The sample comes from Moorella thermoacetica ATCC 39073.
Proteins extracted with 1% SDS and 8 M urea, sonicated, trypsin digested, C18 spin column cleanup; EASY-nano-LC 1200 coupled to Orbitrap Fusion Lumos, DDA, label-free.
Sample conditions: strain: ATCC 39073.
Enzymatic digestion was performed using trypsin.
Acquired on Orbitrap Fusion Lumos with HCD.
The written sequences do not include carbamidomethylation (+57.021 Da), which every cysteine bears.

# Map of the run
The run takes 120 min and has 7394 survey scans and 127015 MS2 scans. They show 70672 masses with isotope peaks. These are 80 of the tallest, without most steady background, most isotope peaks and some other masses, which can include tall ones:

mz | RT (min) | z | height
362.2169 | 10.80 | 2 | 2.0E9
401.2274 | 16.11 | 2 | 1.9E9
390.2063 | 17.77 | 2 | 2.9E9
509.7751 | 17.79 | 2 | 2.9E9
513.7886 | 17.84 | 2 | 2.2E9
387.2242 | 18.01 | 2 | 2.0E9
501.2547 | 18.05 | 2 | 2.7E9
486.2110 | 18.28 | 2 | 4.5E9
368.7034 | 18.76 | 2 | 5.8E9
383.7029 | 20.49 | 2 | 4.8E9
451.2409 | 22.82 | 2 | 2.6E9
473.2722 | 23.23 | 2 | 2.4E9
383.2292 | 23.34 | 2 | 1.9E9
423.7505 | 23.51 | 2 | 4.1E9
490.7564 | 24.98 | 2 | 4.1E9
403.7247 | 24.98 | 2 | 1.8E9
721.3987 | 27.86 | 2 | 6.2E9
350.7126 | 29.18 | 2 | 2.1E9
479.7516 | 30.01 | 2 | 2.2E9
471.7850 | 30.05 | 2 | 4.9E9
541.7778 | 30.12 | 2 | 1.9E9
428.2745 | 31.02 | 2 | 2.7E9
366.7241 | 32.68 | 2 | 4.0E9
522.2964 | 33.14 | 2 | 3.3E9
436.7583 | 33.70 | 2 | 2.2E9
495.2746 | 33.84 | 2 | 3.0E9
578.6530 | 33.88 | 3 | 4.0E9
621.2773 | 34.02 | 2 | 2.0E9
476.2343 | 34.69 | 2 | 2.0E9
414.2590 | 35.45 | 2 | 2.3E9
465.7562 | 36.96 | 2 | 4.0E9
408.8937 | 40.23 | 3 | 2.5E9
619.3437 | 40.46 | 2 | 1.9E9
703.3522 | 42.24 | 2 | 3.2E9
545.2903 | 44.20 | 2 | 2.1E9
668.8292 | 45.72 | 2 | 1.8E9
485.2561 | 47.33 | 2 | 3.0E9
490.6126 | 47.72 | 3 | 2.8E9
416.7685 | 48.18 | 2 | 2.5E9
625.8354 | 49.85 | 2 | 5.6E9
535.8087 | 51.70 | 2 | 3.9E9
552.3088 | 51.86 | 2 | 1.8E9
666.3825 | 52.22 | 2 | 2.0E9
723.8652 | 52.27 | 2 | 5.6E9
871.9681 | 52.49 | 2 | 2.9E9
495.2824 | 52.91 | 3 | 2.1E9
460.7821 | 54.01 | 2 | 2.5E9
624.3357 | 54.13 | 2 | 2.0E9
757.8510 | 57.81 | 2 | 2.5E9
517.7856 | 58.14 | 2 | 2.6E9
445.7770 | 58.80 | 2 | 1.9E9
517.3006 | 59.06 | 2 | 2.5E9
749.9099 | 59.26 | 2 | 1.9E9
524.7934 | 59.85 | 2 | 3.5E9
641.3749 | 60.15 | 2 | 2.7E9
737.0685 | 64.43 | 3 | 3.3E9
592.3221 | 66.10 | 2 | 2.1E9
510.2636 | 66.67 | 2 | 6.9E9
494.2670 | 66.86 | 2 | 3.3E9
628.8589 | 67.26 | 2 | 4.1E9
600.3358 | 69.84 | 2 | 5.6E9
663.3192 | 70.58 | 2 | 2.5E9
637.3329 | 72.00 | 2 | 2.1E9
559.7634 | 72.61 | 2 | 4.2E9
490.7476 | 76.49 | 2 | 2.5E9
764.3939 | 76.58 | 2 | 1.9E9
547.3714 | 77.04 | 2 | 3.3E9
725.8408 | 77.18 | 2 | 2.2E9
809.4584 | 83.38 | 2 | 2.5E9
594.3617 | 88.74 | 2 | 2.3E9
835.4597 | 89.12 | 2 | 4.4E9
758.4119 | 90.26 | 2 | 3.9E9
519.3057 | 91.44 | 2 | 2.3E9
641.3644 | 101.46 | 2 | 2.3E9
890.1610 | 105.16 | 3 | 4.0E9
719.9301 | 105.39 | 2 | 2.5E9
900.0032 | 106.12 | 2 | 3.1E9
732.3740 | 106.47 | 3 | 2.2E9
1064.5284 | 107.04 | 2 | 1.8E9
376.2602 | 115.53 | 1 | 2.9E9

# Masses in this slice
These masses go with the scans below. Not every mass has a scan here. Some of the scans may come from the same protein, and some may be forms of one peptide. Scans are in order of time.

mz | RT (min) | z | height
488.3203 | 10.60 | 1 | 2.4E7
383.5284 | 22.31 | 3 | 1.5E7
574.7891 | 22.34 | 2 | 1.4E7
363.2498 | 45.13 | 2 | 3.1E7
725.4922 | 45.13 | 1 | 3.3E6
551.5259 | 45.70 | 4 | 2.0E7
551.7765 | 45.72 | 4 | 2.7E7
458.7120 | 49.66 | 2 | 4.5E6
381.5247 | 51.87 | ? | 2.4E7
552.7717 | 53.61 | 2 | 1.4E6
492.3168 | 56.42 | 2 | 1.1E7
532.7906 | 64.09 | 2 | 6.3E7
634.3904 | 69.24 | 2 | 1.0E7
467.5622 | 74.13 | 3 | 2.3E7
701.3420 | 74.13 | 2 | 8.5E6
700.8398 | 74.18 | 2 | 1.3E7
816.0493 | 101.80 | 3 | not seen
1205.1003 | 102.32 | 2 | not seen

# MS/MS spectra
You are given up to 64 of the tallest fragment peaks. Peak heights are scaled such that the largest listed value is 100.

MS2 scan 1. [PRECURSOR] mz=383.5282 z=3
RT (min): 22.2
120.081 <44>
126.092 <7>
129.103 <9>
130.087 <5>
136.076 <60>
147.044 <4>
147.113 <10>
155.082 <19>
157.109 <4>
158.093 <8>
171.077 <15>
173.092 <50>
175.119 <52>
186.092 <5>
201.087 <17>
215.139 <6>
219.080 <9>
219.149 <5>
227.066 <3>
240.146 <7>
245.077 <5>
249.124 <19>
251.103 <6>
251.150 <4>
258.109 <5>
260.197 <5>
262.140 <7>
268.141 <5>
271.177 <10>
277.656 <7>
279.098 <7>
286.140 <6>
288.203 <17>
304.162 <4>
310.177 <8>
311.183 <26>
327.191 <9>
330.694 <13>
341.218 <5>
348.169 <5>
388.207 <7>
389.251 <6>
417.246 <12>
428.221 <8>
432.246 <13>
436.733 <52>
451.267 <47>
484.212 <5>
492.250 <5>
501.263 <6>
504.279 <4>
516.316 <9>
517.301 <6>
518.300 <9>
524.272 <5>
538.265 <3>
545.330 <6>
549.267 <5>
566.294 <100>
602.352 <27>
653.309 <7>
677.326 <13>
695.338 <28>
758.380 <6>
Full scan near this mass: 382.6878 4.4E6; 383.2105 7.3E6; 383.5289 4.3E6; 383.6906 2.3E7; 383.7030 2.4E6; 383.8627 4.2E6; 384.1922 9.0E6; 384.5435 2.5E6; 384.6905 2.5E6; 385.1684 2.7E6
Assigned peaks:
y1 175.119
y3 389.251
y4 504.279
y5++ 330.694
y6++ 388.207
y7++ 436.733
y1-H2O 157.109
y1-NH3 158.093
y6-NH3 758.380
y7-NH3++ 428.221
y8-H2O++ 492.250
a2 249.124
imm F 120.081
Ranked matches: {"FEPDRDITR": 0.90, "FEPDRDTIR": 0.05}
Two adjacent residues could be the other way round.
Source protein: SLH domain-containing protein (Moth_0189, Q2RM15)

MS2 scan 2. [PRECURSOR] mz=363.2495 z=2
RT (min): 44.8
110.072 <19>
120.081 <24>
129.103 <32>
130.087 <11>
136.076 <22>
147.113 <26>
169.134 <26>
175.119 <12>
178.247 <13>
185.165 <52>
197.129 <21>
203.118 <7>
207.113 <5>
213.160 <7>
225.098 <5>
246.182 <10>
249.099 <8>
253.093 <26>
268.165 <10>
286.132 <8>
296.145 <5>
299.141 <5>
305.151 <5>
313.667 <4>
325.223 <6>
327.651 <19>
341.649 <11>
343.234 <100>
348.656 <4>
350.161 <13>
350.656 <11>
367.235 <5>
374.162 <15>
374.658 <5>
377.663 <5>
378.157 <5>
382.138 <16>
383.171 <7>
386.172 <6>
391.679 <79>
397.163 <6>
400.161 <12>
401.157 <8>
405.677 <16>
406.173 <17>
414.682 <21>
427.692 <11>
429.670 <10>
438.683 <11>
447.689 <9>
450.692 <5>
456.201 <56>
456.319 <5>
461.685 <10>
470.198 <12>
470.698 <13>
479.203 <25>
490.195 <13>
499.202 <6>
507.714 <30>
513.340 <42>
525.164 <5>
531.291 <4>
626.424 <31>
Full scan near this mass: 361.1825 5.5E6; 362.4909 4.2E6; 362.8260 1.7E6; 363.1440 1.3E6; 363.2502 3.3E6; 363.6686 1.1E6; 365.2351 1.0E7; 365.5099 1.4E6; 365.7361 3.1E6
Assigned peaks:
y1 147.113
y2 246.182
y3 343.234
y4 456.319
y5 513.340
y6 626.424
b2 213.160
y1-H2O 129.103
y1-NH3 130.087
y3-H2O 325.223
a2 185.165
GLP internal 268.165
GLPV internal 367.235
Ranked matches: {"VLGLPVK": 0.99}
Source protein: SLH domain-containing protein (Moth_0189, Q2RM15)

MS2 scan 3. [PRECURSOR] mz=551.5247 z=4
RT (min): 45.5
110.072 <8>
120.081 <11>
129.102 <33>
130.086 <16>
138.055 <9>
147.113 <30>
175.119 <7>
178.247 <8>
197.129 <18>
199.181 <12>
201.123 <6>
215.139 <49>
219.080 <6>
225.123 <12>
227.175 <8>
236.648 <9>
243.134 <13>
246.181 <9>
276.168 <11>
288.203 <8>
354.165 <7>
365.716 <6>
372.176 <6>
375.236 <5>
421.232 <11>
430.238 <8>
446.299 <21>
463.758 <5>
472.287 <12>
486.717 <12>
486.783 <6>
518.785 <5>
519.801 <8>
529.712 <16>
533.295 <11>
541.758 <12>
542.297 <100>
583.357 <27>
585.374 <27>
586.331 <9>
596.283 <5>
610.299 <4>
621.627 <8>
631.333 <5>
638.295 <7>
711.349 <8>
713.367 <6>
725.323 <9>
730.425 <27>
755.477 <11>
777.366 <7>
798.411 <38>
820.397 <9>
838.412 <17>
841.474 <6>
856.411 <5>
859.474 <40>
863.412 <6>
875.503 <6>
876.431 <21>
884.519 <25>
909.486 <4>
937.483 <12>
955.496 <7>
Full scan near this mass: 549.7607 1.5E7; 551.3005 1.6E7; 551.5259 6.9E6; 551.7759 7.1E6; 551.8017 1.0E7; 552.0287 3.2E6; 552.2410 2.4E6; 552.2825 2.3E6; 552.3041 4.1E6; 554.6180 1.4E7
Assigned peaks:
y1 175.119
y2 276.168
y3 375.236
y4 472.287
y4++ 236.648
y5 586.331
y7 798.411
y8++ 463.758
y11++ 631.333
y15++ 863.412
y16+++ 621.627
y19+++ 711.349
b17+++ 610.299
y8-NH3 909.486
imm H 110.072
imm F 120.081
Ranked matches: {"AGLVHGYEDSTFKPDNPVTR": 0.99}
Source protein: SLH domain-containing protein (Moth_0189, Q2RM15)
Another precursor seems to contribute: ELEFHSLVK, charge 2, m/z 551.30; its peaks: y1 147.113, b2 243.134, y2 246.181, b3 372.176, y4 446.299, y5 583.357, y6 730.425, y7 859.474, b8 955.496

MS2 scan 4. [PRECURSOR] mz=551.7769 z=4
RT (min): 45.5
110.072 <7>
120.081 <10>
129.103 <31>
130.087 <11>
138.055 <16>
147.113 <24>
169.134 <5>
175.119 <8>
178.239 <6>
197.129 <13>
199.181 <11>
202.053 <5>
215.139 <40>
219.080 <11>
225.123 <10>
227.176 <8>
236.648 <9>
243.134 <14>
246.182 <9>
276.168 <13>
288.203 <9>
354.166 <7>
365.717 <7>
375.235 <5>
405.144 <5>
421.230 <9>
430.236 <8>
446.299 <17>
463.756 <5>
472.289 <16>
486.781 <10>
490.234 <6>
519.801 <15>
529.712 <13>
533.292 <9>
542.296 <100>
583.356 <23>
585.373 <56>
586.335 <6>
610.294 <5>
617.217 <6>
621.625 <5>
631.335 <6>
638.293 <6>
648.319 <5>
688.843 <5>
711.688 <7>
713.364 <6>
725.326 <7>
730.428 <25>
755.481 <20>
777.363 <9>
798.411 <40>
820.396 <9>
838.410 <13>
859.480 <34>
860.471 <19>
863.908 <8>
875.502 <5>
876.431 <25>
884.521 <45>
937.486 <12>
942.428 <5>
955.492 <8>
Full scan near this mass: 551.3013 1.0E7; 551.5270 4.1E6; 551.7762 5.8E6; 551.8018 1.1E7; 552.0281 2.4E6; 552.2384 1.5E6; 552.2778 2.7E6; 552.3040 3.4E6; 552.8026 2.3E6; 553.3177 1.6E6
Assigned peaks:
y1 175.119
y2 276.168
y3 375.235
y4 472.289
y4++ 236.648
y5 586.335
y7 798.411
y8++ 463.756
y11++ 631.335
y11+++ 421.230
y12++ 688.843
y16+++ 621.625
b9 942.428
b17+++ 610.294
imm H 110.072
imm F 120.081
Ranked matches: {"AGLVHGYEDSTFKPDNPVTR picked at isotope +1": 0.99}
Source protein: SLH domain-containing protein (Moth_0189, Q2RM15)

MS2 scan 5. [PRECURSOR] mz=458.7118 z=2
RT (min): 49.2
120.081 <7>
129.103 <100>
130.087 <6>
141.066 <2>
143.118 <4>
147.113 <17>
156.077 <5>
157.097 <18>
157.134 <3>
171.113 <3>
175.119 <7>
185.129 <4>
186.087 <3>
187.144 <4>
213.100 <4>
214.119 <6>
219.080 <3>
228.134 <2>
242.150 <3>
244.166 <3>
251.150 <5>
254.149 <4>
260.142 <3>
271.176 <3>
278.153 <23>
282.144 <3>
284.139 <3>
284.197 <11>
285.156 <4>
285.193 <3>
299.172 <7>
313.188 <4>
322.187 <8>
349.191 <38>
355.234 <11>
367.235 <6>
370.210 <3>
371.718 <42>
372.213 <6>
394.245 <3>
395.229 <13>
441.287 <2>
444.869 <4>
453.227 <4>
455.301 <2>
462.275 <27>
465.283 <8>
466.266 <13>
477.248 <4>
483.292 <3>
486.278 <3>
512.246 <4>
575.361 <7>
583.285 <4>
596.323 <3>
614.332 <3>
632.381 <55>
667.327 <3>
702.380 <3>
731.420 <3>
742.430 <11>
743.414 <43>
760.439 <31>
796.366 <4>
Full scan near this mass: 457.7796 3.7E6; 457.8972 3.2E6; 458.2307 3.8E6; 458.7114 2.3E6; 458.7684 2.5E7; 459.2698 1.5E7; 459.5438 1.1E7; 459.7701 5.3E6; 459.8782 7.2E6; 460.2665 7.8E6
Assigned peaks:
y1 156.077
y2 213.100
y3 284.139
y5 512.246
y6 583.285
imm F 120.081
Ranked matches: {"ADFADLAGH": 0.70, "FAADYAMK": 0.05, "something unlisted": 0.25}
Another sequence also explains some of the peaks.
Source protein: SLH domain-containing protein (Moth_0189, Q2RM15), if the peptide is right

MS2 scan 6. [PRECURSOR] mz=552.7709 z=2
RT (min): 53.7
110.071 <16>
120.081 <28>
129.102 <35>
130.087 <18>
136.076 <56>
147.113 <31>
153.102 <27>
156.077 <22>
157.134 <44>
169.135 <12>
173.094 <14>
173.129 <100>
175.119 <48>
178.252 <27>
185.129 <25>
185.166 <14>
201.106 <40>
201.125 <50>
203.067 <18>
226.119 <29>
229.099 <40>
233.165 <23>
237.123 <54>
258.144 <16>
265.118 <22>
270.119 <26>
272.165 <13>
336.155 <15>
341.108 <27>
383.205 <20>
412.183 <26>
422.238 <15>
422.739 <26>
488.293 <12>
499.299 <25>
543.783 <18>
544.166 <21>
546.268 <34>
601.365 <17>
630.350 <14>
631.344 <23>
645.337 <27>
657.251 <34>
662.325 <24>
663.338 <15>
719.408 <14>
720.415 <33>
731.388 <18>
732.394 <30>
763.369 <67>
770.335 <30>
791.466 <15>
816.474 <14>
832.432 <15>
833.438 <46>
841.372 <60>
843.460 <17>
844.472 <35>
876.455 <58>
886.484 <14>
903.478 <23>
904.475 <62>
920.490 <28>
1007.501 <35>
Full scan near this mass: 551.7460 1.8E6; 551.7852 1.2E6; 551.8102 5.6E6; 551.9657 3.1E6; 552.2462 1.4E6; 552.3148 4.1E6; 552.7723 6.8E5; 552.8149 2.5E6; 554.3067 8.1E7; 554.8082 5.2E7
Assigned peaks:
y1 156.077
y3 270.119
y4 383.205
y5 546.268
y6 645.337
b2 203.067
imm H 110.071
imm Y 136.076
Ranked matches: {"SDGSLVYLGGH": 0.85, "something unlisted": 0.15}
Source protein: SLH domain-containing protein (Moth_0189, Q2RM15)

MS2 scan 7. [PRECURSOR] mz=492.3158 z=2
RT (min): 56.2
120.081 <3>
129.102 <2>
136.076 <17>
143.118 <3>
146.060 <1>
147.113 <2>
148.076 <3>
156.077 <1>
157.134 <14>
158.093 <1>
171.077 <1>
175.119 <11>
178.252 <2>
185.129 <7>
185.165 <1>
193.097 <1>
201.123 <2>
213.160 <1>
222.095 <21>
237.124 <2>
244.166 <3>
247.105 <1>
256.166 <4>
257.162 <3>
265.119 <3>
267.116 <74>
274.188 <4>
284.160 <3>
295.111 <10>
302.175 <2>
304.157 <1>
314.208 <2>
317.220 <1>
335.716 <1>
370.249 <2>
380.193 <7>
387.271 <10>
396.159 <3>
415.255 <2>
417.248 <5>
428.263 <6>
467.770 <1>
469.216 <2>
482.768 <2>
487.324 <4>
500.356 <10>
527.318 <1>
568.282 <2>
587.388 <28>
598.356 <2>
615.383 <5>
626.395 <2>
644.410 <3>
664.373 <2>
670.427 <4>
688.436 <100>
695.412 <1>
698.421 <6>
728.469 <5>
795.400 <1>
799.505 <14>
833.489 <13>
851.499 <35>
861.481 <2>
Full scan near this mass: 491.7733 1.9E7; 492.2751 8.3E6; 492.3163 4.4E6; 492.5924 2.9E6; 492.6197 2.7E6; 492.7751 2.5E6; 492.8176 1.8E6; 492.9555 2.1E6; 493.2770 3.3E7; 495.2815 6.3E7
Assigned peaks:
y1 147.113
y3 317.220
y5 487.324
y5++ 244.166
y6 615.383
y7 728.469
y8 799.505
b2 185.129
b3 256.166
y1-H2O 129.102
y6-NH3 598.356
a2 157.134
Ranked matches: {"ALALQGLAVK": 0.90}
Source protein: SLH domain-containing protein (Moth_0189, Q2RM15)

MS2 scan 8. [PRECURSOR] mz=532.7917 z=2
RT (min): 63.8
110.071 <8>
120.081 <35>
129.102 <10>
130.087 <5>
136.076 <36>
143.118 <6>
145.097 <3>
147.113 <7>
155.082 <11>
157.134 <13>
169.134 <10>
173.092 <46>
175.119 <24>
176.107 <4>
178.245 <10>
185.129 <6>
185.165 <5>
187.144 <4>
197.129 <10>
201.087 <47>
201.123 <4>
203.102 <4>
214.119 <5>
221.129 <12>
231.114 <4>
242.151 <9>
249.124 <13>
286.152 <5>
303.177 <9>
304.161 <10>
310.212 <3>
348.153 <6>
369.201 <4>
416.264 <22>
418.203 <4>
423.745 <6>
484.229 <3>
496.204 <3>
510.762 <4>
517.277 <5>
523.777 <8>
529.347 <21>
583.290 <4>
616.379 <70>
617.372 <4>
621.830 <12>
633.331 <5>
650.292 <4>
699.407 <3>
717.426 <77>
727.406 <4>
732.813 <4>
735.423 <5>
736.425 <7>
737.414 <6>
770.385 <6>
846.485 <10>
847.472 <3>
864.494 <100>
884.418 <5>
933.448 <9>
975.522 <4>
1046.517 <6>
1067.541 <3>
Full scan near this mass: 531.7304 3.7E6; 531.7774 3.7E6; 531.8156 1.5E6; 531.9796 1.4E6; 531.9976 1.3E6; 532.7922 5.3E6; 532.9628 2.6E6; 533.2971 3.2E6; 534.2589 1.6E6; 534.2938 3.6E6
Assigned peaks:
y1 175.119
y2 303.177
y3 416.264
y4 529.347
y5 616.379
y6 717.426
y7 864.494
b2 201.087
b3 348.153
y2-NH3 286.152
y7-H2O 846.485
y7-NH3 847.472
y7-H2O++ 423.745
y8-H2O 975.522
a2 173.092
SL internal 201.123
FT-CO internal 221.129
FT-H2O internal 231.114
LQ internal 242.151
FT internal 249.124
imm F 120.081
Ranked matches: {"AEFTSLLQR": 0.99}
Source protein: SLH domain-containing protein (Moth_0189, Q2RM15)

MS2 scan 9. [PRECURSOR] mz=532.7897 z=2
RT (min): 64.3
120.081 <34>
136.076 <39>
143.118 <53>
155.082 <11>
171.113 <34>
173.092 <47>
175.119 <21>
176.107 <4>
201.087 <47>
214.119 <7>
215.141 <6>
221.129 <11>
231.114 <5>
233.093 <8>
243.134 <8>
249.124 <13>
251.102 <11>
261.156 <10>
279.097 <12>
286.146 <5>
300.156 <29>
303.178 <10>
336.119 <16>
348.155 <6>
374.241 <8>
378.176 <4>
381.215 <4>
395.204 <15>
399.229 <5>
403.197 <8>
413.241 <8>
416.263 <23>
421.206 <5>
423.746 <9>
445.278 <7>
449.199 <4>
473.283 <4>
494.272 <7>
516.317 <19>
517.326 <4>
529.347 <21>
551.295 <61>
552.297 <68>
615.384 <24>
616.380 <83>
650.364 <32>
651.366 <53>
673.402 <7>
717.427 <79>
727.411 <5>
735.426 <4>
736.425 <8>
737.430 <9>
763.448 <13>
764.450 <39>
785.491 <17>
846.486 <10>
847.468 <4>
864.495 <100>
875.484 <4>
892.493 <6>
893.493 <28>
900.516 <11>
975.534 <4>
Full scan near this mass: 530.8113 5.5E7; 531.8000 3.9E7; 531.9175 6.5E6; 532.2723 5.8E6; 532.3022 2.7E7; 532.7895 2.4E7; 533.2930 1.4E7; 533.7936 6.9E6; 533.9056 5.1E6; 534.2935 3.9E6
Same precursor as scan 8 and at about the same time. The peaks in common include that scan's b3, y1, y2, y3, y4, y5, y6 and y7.
Assigned peaks:
y1 175.119
y2 303.178
y3 416.263
y4 529.347
y5 616.380
y6 717.427
y7 864.495
b2 201.087
b3 348.155
b4 449.199
y7-H2O 846.486
y7-NH3 847.468
y7-H2O++ 423.746
y8-H2O 975.534
a2 173.092
a4 421.206
FT-CO internal 221.129
FT-H2O internal 231.114
FT internal 249.124
imm F 120.081
Ranked matches: {"AEFTSLLQR": 0.99}
Source protein: SLH domain-containing protein (Moth_0189, Q2RM15)
Another precursor seems to contribute: GLELVGVGYR, charge 2, m/z 531.80; its peaks: b2 171.113, b3 300.156, y3 395.204, b4 413.241, y4 494.272, y5 551.295, y6 650.364, y7 763.448, y8 892.493

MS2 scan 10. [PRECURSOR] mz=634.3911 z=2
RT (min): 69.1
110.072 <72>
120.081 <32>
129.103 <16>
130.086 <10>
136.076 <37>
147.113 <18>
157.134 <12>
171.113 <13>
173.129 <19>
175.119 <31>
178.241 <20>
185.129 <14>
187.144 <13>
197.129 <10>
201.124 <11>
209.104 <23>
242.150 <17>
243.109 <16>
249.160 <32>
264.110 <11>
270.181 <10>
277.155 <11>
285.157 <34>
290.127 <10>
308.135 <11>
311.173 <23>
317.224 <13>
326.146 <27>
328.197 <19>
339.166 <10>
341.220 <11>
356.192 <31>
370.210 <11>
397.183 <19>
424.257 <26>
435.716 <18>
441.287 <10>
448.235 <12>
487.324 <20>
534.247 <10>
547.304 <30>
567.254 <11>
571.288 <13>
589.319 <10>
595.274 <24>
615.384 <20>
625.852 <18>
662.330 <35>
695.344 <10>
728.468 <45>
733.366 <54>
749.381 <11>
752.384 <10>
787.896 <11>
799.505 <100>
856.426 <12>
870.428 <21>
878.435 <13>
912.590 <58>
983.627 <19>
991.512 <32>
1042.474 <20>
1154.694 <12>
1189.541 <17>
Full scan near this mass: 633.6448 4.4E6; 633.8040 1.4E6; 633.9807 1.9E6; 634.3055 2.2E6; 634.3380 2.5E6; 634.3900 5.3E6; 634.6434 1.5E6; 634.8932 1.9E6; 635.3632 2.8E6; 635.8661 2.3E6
Against scan 7, this peptide measures about 284.15 Da heavier. Shared peaks include scan 7's y1, y5, y6, y7 and y8.
Assigned peaks:
y1 147.113
y5 487.324
y6 615.384
y7 728.468
y8 799.505
y9 912.590
y10 983.627
y12 1154.694
b2 171.113
b3 285.157
b4 356.192
y1-H2O 129.103
y1-NH3 130.086
b4-NH3 339.166
a4 328.197
GLA internal 242.150
GNA internal 243.109
GLAV internal 341.220
NALA internal 370.210
Ranked matches: {"LGNALALQGLAVK": 0.99}
Source protein: SLH domain-containing protein (Moth_0189, Q2RM15)

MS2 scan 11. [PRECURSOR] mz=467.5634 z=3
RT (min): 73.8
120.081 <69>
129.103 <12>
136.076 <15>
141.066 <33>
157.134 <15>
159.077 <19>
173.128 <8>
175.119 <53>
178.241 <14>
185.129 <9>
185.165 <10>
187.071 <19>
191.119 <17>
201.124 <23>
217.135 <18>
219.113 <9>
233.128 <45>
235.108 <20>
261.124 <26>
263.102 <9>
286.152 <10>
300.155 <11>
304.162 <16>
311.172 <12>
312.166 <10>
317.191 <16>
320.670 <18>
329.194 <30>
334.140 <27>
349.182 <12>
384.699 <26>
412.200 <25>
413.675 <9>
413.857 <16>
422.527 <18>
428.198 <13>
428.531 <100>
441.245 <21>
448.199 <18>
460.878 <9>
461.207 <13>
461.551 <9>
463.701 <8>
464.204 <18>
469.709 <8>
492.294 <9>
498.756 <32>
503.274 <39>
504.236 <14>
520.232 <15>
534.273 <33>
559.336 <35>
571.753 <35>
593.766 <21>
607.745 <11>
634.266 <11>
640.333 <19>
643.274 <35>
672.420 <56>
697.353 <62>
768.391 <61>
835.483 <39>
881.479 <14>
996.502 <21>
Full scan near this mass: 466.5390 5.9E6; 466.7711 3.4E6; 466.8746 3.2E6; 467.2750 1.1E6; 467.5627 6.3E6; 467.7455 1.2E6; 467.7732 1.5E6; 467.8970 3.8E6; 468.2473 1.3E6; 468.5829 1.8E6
Assigned peaks:
y1 175.119
y3 317.191
y4 503.274
y5 640.333
y5++ 320.670
y6 697.353
y6++ 349.182
y7 768.391
y7++ 384.699
y8 881.479
y8++ 441.245
y9 996.502
y9++ 498.756
y10++ 534.273
b2 187.071
b3 334.140
a2 159.077
ADL internal 300.155
imm F 120.081
Ranked matches: {"ADFADLAGHWAAR": 0.99}
Source protein: SLH domain-containing protein (Moth_0189, Q2RM15)

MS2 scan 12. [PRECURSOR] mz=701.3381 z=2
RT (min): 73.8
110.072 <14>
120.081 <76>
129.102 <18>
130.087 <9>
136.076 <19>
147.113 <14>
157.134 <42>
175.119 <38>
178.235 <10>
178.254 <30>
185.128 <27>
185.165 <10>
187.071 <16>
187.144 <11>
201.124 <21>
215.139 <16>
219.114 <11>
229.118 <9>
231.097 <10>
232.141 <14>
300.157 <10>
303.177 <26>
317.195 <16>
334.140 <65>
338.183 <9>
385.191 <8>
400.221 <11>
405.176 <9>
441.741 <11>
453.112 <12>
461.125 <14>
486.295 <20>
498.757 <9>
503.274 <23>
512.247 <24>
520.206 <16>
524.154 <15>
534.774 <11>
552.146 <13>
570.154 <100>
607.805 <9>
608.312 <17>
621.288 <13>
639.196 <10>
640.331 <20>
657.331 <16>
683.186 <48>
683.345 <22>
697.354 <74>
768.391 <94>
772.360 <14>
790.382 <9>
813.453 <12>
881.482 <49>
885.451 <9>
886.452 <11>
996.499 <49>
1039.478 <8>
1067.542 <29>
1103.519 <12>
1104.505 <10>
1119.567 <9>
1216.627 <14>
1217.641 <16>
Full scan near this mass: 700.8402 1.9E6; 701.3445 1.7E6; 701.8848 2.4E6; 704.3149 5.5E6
Assigned peaks:
y1 175.119
y3 317.195
y4 503.274
y5 640.331
y6 697.354
y7 768.391
y8 881.482
y9 996.499
y9++ 498.757
y10 1067.542
y11++ 607.805
b2 187.071
b3 334.140
b4 405.176
b5 520.206
LA-CO internal 157.134
LA internal 185.128
DL-CO internal 201.124
FA internal 219.114
DL internal 229.118
ADL internal 300.157
imm H 110.072
imm F 120.081
y11++ isotope 608.312
Ranked matches: {"ADFADLAGHWAAR picked at isotope +1": 0.99}
Source protein: SLH domain-containing protein (Moth_0189, Q2RM15)

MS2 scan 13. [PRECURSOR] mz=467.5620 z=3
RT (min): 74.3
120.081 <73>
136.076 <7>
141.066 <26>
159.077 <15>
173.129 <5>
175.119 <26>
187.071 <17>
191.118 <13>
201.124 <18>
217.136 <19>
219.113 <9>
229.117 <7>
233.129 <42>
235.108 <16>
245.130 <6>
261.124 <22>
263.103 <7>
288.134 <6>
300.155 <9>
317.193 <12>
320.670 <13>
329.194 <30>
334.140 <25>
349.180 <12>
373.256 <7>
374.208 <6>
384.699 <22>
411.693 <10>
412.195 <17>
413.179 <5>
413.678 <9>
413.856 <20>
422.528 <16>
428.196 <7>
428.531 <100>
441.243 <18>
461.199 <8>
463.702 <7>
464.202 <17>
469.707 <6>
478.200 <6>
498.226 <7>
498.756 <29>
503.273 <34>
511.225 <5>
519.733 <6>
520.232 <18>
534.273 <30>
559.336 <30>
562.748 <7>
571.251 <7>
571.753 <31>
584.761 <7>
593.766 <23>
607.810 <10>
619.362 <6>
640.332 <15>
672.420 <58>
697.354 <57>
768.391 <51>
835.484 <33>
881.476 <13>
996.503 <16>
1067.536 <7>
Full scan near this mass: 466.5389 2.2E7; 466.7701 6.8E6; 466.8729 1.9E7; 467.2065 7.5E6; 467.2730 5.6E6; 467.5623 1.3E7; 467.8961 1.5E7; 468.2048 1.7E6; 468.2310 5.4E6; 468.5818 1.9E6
The same precursor as scan 11. Shared peaks include that scan's y6++, y7, y7++, y8, y8++, y9, y9++ and y10++.
Assigned peaks:
y1 175.119
y3 317.193
y4 503.273
y5 640.332
y5++ 320.670
y6 697.354
y6++ 349.180
y7 768.391
y7++ 384.699
y8 881.476
y8++ 441.243
y9 996.503
y9++ 498.756
y10 1067.536
y10++ 534.273
y11++ 607.810
b2 187.071
b3 334.140
a2 159.077
FA-CO internal 191.118
DL-CO internal 201.124
FA internal 219.113
DL internal 229.117
DF-CO internal 235.108
DF internal 263.103
ADL internal 300.155
imm F 120.081
Ranked matches: {"ADFADLAGHWAAR": 0.99}
Source protein: SLH domain-containing protein (Moth_0189, Q2RM15)

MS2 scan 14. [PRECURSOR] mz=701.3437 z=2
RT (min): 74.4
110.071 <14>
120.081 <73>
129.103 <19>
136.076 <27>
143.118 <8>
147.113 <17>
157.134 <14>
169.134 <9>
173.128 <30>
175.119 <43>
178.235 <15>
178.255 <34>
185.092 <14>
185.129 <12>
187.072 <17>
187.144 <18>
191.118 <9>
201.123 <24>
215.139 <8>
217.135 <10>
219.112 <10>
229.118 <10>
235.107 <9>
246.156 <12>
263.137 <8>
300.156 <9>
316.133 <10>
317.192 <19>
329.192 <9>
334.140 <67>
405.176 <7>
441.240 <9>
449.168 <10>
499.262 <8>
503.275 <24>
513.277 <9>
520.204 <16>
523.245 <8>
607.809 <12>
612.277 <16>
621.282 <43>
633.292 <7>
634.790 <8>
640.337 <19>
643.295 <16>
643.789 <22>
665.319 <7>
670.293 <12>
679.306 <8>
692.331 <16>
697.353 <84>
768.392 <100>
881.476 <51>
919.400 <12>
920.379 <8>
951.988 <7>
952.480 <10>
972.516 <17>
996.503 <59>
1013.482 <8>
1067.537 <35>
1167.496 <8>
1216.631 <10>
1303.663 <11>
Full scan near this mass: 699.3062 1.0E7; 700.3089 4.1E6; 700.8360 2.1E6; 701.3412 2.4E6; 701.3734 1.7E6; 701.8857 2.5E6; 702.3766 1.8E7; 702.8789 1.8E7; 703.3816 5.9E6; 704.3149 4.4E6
Assigned peaks:
y1 175.119
y2 246.156
y3 317.192
y4 503.275
y5 640.337
y6 697.353
y7 768.392
y8 881.476
y8++ 441.240
y9 996.503
y10 1067.537
y11++ 607.809
y12++ 665.319
b2 187.072
b3 334.140
b4 405.176
b5 520.204
b6 633.292
b3-H2O 316.133
prec-NH3++ 692.331
LA-CO internal 157.134
LA internal 185.129
FA-CO internal 191.118
DL-CO internal 201.123
FA internal 219.112
DL internal 229.118
ADL internal 300.156
DFAD internal 449.168
imm H 110.071
imm F 120.081
Ranked matches: {"ADFADLAGHWAAR picked at isotope +1": 0.99}
Source protein: SLH domain-containing protein (Moth_0189, Q2RM15)

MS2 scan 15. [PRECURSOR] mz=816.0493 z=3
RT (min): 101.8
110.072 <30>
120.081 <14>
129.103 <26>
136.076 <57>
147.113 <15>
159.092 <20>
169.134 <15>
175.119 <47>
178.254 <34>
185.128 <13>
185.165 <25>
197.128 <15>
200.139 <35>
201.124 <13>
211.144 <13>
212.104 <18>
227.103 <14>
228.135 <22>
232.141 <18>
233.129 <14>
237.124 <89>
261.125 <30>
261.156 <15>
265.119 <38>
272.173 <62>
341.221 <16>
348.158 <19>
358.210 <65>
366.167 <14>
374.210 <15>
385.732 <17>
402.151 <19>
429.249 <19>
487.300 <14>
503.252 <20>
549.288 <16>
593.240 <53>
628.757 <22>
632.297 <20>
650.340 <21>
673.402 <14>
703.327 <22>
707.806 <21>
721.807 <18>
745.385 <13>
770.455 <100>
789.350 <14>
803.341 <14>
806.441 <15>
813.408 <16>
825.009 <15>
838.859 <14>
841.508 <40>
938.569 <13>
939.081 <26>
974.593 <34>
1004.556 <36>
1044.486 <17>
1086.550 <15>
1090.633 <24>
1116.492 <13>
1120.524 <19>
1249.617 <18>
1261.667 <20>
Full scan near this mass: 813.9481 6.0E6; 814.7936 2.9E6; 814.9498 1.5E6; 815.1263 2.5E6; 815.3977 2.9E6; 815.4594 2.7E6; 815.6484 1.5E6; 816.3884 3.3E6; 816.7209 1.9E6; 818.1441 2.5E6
Assigned peaks:
y1 175.119
y5 487.300
y7 673.402
y8 770.455
y8++ 385.732
y10 1004.556
y12 1261.667
y20++ 1044.486
imm F 120.081
imm Y 136.076
imm W 159.092
Ranked matches: {"GTVTGFSDVPADAWYAPSVAAAVR with a calcium ion in place of two protons (+37.947 Da); the site is not settled": 0.40, "something unlisted": 0.60}
Source protein: SLH domain-containing protein (Moth_0189, Q2RM15), if the peptide is right

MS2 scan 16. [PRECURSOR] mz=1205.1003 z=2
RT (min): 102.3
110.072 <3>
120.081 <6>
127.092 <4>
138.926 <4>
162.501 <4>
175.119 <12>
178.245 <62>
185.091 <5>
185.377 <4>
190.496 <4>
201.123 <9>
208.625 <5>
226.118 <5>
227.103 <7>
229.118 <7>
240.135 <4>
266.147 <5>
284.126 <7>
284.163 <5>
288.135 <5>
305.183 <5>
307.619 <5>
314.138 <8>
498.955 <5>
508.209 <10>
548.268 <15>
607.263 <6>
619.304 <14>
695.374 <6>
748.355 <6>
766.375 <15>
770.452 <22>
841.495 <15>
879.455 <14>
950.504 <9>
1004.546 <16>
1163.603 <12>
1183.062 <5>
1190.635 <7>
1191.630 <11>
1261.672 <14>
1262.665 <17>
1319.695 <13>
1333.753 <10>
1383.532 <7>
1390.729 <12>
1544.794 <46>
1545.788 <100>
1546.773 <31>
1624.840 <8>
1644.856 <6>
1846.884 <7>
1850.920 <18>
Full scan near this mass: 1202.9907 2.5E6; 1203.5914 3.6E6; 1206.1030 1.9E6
Assigned peaks:
y1 175.119
y8 770.452
y9 841.495
y10 1004.546
y11 1190.635
y12 1261.672
y15 1544.794
b3-H2O 240.135
PAD internal 284.126
PSV internal 284.163
imm F 120.081
y11 isotope 1191.630
y12 isotope 1262.665
y15 isotope 1545.788
Ranked matches: {"GTVTGFSDVPADAWYAPSVAAAVR picked at isotope +1": 0.90}
Source protein: SLH domain-containing protein (Moth_0189, Q2RM15)

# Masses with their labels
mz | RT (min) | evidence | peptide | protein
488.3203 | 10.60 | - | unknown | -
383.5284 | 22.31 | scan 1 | FEPDRDITR | SLH domain-containing protein (Q2RM15)
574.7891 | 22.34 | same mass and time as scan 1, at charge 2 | FEPDRDITR | SLH domain-containing protein (Q2RM15)
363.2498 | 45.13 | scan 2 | VLGLPVK | SLH domain-containing protein (Q2RM15)
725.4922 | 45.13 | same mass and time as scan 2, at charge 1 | VLGLPVK | SLH domain-containing protein (Q2RM15)
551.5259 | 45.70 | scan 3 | AGLVHGYEDSTFKPDNPVTR | SLH domain-containing protein (Q2RM15)
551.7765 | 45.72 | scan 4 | AGLVHGYEDSTFKPDNPVTR picked at isotope +1 | SLH domain-containing protein (Q2RM15)
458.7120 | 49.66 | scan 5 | ADFADLAGH (uncertain) | SLH domain-containing protein (Q2RM15), if the peptide is right
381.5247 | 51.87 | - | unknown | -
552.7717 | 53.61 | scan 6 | SDGSLVYLGGH | SLH domain-containing protein (Q2RM15)
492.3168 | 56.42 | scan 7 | ALALQGLAVK | SLH domain-containing protein (Q2RM15)
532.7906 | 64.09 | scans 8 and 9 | AEFTSLLQR | SLH domain-containing protein (Q2RM15)
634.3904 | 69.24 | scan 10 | LGNALALQGLAVK | SLH domain-containing protein (Q2RM15)
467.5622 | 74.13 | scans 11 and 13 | ADFADLAGHWAAR | SLH domain-containing protein (Q2RM15)
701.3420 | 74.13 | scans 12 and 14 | ADFADLAGHWAAR picked at isotope +1 | SLH domain-containing protein (Q2RM15)
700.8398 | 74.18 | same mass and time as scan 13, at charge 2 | ADFADLAGHWAAR | SLH domain-containing protein (Q2RM15)
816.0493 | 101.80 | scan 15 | GTVTGFSDVPADAWYAPSVAAAVR plus a calcium ion in place of two protons (+37.947 Da), site not determined (only a guess) | SLH domain-containing protein (Q2RM15), if the peptide is right
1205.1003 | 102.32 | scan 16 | GTVTGFSDVPADAWYAPSVAAAVR picked at isotope +1 | SLH domain-containing protein (Q2RM15)

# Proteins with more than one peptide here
- Scans 1, 2, 3, 4, 6, 7, 8, 9, 10, 11, 12, 13, 14 and 16: 9 peptides of SLH domain-containing protein (Moth_0189, Q2RM15). These scans cover residues 327-337, 362-374, 393-461 and 468-480 of its 548 residues. Scans 5 and 15 may belong here too.